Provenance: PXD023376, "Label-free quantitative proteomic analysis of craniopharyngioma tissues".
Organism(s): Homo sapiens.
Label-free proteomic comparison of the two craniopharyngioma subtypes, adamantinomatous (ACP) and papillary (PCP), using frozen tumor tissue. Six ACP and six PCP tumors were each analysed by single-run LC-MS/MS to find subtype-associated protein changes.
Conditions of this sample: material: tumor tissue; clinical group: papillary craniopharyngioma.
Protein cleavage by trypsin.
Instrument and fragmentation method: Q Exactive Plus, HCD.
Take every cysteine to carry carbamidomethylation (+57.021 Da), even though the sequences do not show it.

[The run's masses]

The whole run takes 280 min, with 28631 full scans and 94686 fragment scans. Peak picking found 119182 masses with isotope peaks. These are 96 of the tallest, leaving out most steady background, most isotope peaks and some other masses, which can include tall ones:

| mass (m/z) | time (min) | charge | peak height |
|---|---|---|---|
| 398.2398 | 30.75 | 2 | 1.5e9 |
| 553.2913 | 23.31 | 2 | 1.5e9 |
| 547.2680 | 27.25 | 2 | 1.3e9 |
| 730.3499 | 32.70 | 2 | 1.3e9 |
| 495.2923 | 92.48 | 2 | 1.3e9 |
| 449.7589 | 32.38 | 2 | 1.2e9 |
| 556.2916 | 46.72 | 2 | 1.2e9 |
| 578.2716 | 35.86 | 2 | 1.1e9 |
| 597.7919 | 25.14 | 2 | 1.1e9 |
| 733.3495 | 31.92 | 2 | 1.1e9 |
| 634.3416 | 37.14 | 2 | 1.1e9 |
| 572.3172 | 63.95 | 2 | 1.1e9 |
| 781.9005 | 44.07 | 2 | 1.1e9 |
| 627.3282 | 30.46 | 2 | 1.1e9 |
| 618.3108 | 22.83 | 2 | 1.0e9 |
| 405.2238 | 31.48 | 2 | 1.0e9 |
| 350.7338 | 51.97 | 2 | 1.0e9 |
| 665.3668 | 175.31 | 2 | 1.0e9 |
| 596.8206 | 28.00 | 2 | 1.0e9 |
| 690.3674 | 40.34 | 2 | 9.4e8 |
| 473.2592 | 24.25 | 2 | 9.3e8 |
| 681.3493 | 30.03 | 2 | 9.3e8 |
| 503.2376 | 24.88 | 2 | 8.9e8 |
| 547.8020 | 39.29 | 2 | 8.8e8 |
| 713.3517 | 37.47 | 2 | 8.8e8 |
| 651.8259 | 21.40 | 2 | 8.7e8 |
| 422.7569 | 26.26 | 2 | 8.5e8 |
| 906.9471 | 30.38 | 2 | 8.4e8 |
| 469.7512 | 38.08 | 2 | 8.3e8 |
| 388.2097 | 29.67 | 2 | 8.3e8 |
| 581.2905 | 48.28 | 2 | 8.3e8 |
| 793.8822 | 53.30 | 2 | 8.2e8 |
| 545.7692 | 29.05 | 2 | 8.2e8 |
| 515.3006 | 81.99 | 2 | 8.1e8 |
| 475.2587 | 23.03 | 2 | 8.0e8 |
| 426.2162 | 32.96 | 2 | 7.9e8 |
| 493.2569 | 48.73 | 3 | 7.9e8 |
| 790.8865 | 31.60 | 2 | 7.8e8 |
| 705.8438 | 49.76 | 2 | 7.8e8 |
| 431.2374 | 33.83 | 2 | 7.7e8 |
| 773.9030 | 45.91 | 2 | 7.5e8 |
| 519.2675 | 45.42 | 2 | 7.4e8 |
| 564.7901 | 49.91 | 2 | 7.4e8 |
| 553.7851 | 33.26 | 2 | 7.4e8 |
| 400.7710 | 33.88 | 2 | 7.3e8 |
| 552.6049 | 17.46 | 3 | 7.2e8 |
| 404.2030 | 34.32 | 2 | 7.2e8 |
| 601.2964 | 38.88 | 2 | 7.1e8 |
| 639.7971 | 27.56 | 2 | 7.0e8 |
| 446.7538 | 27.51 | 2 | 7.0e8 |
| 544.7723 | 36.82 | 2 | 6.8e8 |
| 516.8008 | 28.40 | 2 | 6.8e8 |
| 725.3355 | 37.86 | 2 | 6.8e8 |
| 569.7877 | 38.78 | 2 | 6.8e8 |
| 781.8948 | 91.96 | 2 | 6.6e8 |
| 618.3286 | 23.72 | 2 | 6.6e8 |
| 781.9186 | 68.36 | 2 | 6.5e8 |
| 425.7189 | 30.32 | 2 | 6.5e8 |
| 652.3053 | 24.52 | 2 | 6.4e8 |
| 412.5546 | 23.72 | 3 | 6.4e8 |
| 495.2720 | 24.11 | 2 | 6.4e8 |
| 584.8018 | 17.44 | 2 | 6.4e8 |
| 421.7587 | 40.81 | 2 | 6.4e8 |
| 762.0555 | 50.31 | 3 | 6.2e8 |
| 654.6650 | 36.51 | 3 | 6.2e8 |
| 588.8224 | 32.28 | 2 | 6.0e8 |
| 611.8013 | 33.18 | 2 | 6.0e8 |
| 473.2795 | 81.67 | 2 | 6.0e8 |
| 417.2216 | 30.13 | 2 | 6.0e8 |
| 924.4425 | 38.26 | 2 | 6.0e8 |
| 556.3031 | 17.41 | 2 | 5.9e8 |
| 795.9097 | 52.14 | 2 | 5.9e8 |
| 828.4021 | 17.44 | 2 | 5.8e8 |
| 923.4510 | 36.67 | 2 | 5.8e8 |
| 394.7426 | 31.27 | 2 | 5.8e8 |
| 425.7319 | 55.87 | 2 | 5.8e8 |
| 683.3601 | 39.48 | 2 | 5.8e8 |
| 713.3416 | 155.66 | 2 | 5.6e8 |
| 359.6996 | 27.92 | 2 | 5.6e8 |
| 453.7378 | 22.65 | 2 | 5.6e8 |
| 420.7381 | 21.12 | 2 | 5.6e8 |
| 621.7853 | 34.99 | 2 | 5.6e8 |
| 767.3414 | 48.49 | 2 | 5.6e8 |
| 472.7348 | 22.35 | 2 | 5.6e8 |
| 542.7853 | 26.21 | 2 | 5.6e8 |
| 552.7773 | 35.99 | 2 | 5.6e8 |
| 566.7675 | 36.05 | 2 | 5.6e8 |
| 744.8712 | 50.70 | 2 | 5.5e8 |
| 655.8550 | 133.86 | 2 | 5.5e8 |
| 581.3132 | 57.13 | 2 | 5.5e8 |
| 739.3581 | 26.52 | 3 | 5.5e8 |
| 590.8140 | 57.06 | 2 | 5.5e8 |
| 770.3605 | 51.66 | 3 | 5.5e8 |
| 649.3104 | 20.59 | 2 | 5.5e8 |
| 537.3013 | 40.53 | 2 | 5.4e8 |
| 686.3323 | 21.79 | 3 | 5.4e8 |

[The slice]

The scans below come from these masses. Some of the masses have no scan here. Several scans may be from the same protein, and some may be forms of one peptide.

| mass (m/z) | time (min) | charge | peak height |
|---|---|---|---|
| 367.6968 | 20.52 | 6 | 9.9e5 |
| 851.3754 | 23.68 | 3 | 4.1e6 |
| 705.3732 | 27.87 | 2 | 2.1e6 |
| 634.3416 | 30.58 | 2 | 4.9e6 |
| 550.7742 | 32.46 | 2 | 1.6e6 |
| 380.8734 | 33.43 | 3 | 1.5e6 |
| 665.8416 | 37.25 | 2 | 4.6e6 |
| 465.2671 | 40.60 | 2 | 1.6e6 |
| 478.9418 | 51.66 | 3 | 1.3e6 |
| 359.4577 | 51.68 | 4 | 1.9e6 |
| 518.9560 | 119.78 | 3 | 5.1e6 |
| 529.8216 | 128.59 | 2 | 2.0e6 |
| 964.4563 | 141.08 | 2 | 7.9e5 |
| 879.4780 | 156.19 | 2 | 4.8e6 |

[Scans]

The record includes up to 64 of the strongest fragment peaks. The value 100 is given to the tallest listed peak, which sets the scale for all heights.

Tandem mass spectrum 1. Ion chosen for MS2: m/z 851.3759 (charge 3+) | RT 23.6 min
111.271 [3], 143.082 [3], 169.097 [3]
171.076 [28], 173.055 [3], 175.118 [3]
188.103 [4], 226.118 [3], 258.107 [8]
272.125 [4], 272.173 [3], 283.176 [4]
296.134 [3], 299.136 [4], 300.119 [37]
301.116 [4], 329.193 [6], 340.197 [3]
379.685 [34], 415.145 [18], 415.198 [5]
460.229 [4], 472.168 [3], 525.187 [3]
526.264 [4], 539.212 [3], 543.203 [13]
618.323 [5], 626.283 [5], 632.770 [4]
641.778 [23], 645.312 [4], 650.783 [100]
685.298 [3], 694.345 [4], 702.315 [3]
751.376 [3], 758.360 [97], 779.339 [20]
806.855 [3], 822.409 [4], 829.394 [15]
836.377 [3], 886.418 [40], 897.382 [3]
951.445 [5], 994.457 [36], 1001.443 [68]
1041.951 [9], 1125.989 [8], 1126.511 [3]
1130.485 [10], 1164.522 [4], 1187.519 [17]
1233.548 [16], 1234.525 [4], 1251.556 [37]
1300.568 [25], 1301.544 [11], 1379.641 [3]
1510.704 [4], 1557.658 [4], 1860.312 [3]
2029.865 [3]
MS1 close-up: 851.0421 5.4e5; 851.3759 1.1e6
Peak assignments: none
Rank 1: none found

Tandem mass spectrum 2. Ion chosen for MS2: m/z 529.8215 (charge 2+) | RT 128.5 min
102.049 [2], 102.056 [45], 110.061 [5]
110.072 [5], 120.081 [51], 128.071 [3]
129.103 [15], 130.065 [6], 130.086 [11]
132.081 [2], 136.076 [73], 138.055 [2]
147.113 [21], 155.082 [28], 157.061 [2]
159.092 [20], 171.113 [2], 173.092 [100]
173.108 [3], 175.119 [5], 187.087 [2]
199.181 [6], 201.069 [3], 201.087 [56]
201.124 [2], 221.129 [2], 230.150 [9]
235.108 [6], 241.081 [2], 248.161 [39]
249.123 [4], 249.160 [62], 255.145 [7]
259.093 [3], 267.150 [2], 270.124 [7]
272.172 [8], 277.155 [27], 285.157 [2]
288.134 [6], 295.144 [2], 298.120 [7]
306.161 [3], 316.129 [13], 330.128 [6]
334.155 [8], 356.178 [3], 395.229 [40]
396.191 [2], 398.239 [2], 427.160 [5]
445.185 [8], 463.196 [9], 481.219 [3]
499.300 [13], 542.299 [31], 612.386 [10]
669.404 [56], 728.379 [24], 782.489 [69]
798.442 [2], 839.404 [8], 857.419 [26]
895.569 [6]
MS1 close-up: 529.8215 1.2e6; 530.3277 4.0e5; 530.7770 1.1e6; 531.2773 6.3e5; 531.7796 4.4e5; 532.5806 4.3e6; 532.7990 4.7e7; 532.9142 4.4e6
Peak assignments: 175.119: y1 +R | 272.172: y2 +P | 499.300: y4 +NL | 612.386: y5 +L | 669.404: y6 +G | 782.489: y7 +L | 895.569: y8 +L | 277.155: b2 +YL | 255.145: y2-NH3 | 249.160: a2 | 285.157: int GLN | 398.239: int LGLN | 136.076: imm. Y
Rank 1: YLLGLNLPR - confident
Source protein: Sulfate transporter (SLC26A2, P50443)

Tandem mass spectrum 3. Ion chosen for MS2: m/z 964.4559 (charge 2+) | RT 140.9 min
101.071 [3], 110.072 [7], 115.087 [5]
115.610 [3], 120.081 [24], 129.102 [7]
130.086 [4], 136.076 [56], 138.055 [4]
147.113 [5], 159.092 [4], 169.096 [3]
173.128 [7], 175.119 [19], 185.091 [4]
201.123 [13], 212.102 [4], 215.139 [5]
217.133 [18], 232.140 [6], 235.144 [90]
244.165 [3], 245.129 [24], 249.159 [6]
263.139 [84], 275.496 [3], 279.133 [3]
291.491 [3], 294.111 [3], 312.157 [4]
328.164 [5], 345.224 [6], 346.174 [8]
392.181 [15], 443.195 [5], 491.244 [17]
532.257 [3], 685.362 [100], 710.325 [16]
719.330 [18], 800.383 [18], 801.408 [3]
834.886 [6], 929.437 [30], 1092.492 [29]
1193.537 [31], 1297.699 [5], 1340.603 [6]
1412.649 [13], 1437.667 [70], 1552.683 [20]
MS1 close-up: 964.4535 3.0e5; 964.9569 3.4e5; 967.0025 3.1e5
Peak assignments: 175.119: y1 +R | 345.224: y3 +AV | 685.362: y6 +PNE | 800.383: y7 +D | 929.437: y8 +E | 1092.492: y9 +Y | 1193.537: y10 +T | 1437.667: y12 +PF | 719.330: y12^2 | 1552.683: y13 +D | 263.139: b2 +VY | 491.244: b4 +ID | 1340.603: b11 | 710.325: y12-H2O^2 | 245.129: b2-H2O | 235.144: a2 | 212.102: int PN | 328.164: int PFT-H2O | 346.174: int PFT | 392.181: int YID | 120.081: imm. F | 136.076: imm. Y
Rank 1: VYIDPFTYEDPNEAVR - confident
Source protein: Ephrin type-B receptor 3 (EPHB3, P54753) (or a close relative)

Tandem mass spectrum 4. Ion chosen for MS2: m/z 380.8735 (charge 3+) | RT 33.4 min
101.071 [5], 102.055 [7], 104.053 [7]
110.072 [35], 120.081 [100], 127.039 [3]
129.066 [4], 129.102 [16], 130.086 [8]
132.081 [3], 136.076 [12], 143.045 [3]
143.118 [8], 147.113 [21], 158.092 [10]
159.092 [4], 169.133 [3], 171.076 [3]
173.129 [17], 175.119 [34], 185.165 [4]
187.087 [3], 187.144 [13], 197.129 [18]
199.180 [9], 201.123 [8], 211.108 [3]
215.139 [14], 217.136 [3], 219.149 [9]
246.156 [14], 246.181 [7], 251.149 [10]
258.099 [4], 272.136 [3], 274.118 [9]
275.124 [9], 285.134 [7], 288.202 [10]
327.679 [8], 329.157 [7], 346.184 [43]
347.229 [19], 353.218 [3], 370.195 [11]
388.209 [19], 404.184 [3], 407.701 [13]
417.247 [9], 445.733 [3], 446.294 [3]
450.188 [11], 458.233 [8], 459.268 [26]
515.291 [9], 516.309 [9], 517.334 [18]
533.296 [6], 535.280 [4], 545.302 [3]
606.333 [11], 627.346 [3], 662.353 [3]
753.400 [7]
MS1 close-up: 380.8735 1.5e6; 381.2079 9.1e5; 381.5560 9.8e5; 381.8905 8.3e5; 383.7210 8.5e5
Peak assignments: 175.119: y1 +R | 346.184: y3 +GN | 459.268: y4 +I | 606.333: y5 +F | 753.400: y6 +F | 445.733: y7^2 +H | 251.149: b2 +LH | 388.209: b3 +H | 535.280: b4 +F | 158.092: y1-NH3 | 272.136: y2-NH3 | 329.157: y3-NH3 | 370.195: b3-H2O | 275.124: int HH | 285.134: int HF | 110.072: imm. H | 120.081: imm. F
Rank 1: LHHFFIGNR - confident
Source protein: Inositol 1,4,5-trisphosphate receptor-interacting protein (ITPRIP, Q8IWB1)

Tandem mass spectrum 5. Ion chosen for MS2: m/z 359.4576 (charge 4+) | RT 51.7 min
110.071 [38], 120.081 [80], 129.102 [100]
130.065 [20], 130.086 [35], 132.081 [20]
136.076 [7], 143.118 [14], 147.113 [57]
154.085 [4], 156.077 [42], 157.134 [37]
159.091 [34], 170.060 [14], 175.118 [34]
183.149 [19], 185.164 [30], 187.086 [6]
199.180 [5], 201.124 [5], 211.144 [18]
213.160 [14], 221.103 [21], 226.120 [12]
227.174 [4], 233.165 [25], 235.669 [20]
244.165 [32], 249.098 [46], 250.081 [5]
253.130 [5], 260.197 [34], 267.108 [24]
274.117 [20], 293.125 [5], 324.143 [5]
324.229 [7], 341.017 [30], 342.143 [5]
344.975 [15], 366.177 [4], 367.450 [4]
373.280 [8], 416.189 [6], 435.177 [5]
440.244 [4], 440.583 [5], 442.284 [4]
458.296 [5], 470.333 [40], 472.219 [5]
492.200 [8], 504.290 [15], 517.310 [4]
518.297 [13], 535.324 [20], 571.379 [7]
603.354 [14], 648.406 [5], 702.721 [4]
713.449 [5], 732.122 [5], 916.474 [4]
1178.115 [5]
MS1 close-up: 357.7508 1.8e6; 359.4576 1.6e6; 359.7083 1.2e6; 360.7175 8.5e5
Peak assignments: 147.113: y1 +K | 260.197: y2 +L | 373.280: y3 +L | 470.333: y4 +P | 235.669: y4^2 | 713.449: y6 +DK | 442.284: y8^2 +GL | 535.324: y9^2 +W | 366.177: b3 +VEH | 129.102: y1-H2O | 130.086: y1-NH3 | 201.124: a2 | 324.229: int PLL | 472.219: int WGLD | 110.071: imm. H | 159.091: imm. W
Rank 1: VEHWGLDKPLLK - confident
Source protein: HLA class II histocompatibility antigen, DQ alpha 1 chain (HLA-DQA1, P01909)

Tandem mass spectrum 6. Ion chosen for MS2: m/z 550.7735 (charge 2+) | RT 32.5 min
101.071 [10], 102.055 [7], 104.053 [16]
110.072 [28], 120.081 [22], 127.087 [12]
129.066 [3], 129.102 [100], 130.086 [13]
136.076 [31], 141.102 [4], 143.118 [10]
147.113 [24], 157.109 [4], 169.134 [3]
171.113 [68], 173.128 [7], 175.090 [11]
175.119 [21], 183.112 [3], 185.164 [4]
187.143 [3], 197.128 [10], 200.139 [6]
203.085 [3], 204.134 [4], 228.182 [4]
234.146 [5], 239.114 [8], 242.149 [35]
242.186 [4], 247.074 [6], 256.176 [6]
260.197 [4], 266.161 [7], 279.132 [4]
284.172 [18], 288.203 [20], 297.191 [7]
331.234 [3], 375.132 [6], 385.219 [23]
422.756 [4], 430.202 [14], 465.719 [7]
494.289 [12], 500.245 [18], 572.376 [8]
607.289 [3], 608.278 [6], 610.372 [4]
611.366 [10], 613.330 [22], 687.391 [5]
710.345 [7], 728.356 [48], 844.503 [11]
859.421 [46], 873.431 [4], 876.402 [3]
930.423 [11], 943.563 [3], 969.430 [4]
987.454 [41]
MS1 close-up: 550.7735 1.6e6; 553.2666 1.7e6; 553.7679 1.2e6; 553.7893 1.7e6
Peak assignments: 147.113: y1 +K | 284.172: y2 +H | 385.219: y3 +T | 500.245: y4 +D | 613.330: y5 +I | 728.356: y6 +D | 430.202: y7^2 +M | 465.719: y8^2 +A | 987.454: y9 +G | 171.113: b2 +LG | 242.149: b3 +A | 129.102: y1-H2O | 130.086: y1-NH3 | 266.161: y2-H2O | 710.345: y6-H2O | 143.118: a2 | 101.071: int GA-CO | 129.066: int GA | 175.090: int AM-CO | 203.085: int AM | 239.114: int TH | 247.074: int MD | 375.132: int GAMD | 104.053: imm. M | 110.072: imm. H
Rank 1: LGAMDIDTHK - confident
Source protein: WD repeat-containing protein 43 (WDR43, Q15061)

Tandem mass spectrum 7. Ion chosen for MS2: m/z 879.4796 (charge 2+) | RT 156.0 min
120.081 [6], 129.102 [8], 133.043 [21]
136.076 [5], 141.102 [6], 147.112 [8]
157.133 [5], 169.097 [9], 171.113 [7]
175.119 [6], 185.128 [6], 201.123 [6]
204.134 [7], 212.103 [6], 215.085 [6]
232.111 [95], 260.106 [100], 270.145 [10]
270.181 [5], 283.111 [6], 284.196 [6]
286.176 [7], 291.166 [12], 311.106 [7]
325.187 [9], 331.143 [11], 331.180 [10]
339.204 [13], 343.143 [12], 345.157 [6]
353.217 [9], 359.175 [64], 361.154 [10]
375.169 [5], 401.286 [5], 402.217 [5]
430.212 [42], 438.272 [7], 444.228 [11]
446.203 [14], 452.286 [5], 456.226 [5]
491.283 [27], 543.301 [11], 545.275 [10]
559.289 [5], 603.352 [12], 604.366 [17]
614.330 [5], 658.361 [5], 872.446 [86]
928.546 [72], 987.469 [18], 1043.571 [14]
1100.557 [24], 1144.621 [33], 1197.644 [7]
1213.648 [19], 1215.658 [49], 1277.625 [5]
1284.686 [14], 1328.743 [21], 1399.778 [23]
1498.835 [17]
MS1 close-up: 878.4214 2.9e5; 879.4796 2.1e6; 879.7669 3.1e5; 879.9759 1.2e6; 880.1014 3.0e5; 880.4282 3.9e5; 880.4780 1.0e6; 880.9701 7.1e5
Peak assignments: 147.112: y1 +K | 204.134: y2 +G | 291.166: y3 +S | 491.283: y5 +SL | 604.366: y6 +L | 928.546: y9 +PNI | 1043.571: y10 +D | 1144.621: y11 +T | 1215.658: y12 +A | 1328.743: y13 +L | 1399.778: y14 +A | 1498.835: y15 +V | 260.106: b2 +CV | 359.175: b3 +V | 430.212: b4 +A | 543.301: b5 +L | 614.330: b6 +A | 129.102: y1-H2O | 1197.644: y12-H2O | 133.043: a1 | 232.111: a2 | 331.180: a3 | 402.217: a4 | 157.133: int AL-CO | 171.113: int VA | 185.128: int AL | 201.123: int LS | 212.103: int PN | 270.181: int VVA | 284.196: int VAL | 286.176: int LAT | 325.187: int PNI | 438.272: int PNIL
Rank 1: CVVALATDPNILSLSGK - confident
Source protein: Dehydrogenase/reductase SDR family member 1 (DHRS1, Q96LJ7)

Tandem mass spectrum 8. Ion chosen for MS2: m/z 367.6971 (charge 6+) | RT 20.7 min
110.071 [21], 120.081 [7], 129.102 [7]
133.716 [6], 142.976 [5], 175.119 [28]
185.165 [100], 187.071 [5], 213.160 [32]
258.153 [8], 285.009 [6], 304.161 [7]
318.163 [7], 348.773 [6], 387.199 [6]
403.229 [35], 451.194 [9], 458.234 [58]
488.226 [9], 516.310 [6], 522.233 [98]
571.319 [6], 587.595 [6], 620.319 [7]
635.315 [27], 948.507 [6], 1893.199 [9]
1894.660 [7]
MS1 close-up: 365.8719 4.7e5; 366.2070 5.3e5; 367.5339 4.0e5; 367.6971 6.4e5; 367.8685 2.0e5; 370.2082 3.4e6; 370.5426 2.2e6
Peak assignments: 175.119: y1 +R | 304.161: y2 +E | 522.233: y4 +M(ox)A | 635.315: y5 +I | 318.163: y5^2 | 620.319: y16^3 | 213.160: b2 +VI | 458.234: y4-CH4SO | 571.319: y5-CH4SO | 185.165: a2
Rank 1: VIEEQLEPAVEKISIM(ox)AER selected as M+1 - leaning; VIEEQ(deam)LEPAVEKISIM(ox)AER - doubtful
Deamidation and a 13C precursor both add about 1 Da.
Source protein: Leucine-rich PPR motif-containing protein, mitochondrial (LRPPRC, P42704)

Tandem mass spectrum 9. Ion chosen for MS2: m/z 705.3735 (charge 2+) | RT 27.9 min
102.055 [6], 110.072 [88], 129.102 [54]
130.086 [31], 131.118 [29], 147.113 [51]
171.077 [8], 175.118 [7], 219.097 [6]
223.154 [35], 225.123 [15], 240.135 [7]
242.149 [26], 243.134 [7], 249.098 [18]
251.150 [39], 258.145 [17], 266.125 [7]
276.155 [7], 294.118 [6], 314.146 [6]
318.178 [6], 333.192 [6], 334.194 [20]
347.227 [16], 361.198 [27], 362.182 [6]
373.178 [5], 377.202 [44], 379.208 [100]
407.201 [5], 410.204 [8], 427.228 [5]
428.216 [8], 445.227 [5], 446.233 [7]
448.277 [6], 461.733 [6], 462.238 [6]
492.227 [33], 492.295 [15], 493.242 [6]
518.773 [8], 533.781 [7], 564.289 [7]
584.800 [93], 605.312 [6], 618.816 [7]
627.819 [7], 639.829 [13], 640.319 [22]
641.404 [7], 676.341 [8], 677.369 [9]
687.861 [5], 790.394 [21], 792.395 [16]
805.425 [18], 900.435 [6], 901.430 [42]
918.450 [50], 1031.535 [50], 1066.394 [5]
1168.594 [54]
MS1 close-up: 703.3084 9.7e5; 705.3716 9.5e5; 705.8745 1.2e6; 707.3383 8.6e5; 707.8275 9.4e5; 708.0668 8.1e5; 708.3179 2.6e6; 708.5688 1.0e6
Peak assignments: 147.113: y1 +K | 276.155: y2 +E | 377.202: y3 +T | 492.227: y4 +D | 605.312: y5 +I | 790.394: y7 +NA | 918.450: y8 +Q | 1031.535: y9 +I | 1168.594: y10 +H | 584.800: y10^2 | 242.149: b2 +IQ | 379.208: b3 +H | 492.295: b4 +I | 805.425: b7 +QNA | 129.102: y1-H2O | 130.086: y1-NH3 | 258.145: y2-H2O | 900.435: y8-H2O | 901.430: y8-NH3 | 639.829: y11-H2O^2 | 640.319: y11-NH3^2 | 225.123: b2-NH3 | 361.198: b3-H2O | 362.182: b3-NH3 | 223.154: int HI-CO | 251.150: int HI | 266.125: int QH | 314.146: int QNA | 427.228: int IQNA | 102.055: imm. E | 110.072: imm. H
Rank 1: IQHIQNAIDTEK - confident
Source protein: ATP synthase peripheral stalk subunit b, mitochondrial (ATP5PB, P24539)

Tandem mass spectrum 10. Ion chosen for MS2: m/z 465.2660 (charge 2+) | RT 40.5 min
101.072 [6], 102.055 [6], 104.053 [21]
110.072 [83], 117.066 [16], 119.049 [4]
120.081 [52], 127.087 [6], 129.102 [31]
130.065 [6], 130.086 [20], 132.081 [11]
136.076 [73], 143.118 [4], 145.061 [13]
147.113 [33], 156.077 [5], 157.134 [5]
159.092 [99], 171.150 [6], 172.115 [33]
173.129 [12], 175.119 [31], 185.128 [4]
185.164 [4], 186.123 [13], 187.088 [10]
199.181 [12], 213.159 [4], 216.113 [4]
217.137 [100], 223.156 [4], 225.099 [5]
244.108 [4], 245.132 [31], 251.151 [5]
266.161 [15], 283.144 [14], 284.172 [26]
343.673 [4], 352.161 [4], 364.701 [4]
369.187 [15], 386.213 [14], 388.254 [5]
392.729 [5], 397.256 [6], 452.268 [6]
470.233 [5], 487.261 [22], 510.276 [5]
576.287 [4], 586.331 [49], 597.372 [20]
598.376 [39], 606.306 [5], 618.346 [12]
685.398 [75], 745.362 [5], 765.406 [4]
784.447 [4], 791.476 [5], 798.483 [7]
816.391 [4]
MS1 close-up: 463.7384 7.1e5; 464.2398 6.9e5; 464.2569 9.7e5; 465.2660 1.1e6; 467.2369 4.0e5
Peak assignments: 175.119: y1 +R | 386.213: y3 +PN | 487.261: y4 +T | 586.331: y5 +V | 685.398: y6 +V | 798.483: y7 +I | 245.132: b2 +MI | 369.187: y3-NH3 | 470.233: y4-NH3 | 217.137: a2 | 104.053: imm. M
Rank 1: MIVVTPNR - confident
Source protein: GATOR2 complex protein MIOS (MIOS, Q9NXC5)

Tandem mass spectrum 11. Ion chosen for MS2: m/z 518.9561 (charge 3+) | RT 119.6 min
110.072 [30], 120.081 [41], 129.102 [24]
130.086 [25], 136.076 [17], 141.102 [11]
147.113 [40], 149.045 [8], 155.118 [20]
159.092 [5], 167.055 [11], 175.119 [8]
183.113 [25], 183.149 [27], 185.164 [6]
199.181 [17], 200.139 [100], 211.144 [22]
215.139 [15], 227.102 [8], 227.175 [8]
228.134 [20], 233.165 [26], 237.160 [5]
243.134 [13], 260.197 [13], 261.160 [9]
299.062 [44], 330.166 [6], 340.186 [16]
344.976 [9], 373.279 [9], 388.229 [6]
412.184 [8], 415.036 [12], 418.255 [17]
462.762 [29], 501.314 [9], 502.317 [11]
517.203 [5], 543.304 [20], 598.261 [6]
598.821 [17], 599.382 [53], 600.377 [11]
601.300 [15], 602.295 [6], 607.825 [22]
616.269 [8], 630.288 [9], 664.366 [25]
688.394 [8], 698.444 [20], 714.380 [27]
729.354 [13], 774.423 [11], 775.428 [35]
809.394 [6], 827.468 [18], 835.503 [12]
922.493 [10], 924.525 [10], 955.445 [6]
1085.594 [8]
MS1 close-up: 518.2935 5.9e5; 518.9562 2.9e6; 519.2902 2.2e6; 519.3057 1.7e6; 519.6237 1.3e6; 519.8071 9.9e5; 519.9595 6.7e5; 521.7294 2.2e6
Peak assignments: 147.113: y1 +K | 260.197: y2 +I | 373.279: y3 +L | 599.382: y5 +PE | 698.444: y6 +V | 835.503: y7 +H | 418.255: y7^2 | 1085.594: y9 +SY | 543.304: y9^2 | 607.825: y10^2 +E | 664.366: y11^2 +L | 228.134: b2 +NL | 129.102: y1-H2O | 130.086: y1-NH3 | 598.821: y10-H2O^2 | 200.139: a2 | 199.181: int LL-CO | 215.139: int LE-CO | 227.102: int PE | 227.175: int LL | 243.134: int LE | 330.166: int LES | 340.186: int PEL | 517.203: int ESYH | 110.072: imm. H | 136.076: imm. Y
Rank 1: NLLESYHVPELIK - confident
Source protein: Leucine-rich PPR motif-containing protein, mitochondrial (LRPPRC, P42704)

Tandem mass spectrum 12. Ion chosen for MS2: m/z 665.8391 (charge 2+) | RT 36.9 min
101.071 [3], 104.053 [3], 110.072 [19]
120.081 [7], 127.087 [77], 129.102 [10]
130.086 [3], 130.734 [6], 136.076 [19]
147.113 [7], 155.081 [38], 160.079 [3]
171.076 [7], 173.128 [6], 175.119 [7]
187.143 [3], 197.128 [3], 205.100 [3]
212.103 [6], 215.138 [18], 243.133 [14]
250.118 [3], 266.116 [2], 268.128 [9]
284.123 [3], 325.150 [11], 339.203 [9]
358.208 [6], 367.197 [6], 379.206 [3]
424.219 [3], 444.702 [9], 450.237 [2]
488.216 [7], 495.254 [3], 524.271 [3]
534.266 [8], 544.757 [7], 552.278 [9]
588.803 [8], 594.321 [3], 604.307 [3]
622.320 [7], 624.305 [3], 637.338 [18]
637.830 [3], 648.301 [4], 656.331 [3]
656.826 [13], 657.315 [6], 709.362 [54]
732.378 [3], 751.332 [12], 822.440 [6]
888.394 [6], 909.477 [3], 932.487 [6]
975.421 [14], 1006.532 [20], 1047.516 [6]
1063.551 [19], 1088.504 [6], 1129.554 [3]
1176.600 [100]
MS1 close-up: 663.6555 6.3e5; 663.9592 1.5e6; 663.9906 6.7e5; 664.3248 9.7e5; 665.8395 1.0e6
Peak assignments: 175.119: y1 +R | 709.362: y7 | 822.440: y8 +I | 909.477: y9 +S | 1006.532: y10 +P | 1063.551: y11 +G | 1176.600: y12 +P(ox) | 588.803: y12^2 | 155.081: b2 +GP | 268.128: b3 +P(ox) | 325.150: b4 +G | 622.320: b7 +PSI | 495.254: y10-NH3^2 | 250.118: b3-H2O | 604.307: b7-H2O | 127.087: a2 | 594.321: a7 | 171.076: int P(ox)G
Rank 1: GPP(ox)GPSIP(ox)GPP(ox)GPR - tentative
Source protein: Collagen alpha-1(XVII) chain (COL17A1, Q9UMD9), if the peptide is right

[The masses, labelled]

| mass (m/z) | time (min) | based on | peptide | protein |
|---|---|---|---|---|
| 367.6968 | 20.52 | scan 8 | VIEEQLEPAVEKISIM(ox)AER selected as M+1 (uncertain) | LRPPRC |
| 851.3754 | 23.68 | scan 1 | unlabelled | - |
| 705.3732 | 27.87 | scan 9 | IQHIQNAIDTEK | ATP5PB |
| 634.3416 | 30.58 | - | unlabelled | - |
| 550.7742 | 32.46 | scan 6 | LGAMDIDTHK | WDR43 |
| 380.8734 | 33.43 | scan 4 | LHHFFIGNR | ITPRIP |
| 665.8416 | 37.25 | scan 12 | GPP(ox)GPSIP(ox)GPP(ox)GPR (uncertain) | COL17A1, if the peptide is right |
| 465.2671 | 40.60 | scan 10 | MIVVTPNR | MIOS |
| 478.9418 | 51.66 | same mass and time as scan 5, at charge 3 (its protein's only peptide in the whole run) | VEHWGLDKPLLK | HLA-DQA1 (rests on one peptide) |
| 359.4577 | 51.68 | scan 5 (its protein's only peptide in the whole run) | VEHWGLDKPLLK | HLA-DQA1 (rests on one peptide) |
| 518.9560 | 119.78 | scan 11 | NLLESYHVPELIK | LRPPRC |
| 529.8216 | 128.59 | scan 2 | YLLGLNLPR | SLC26A2 |
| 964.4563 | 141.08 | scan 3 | VYIDPFTYEDPNEAVR | EPHB3 (or a close relative) |
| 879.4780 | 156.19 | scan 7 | CVVALATDPNILSLSGK | DHRS1 |

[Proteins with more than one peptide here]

- Scans 8 and 11: 2 peptides of Leucine-rich PPR motif-containing protein, mitochondrial (LRPPRC, P42704). These scans cover residues 628-640 and 1225-1243 of its 1394 residues.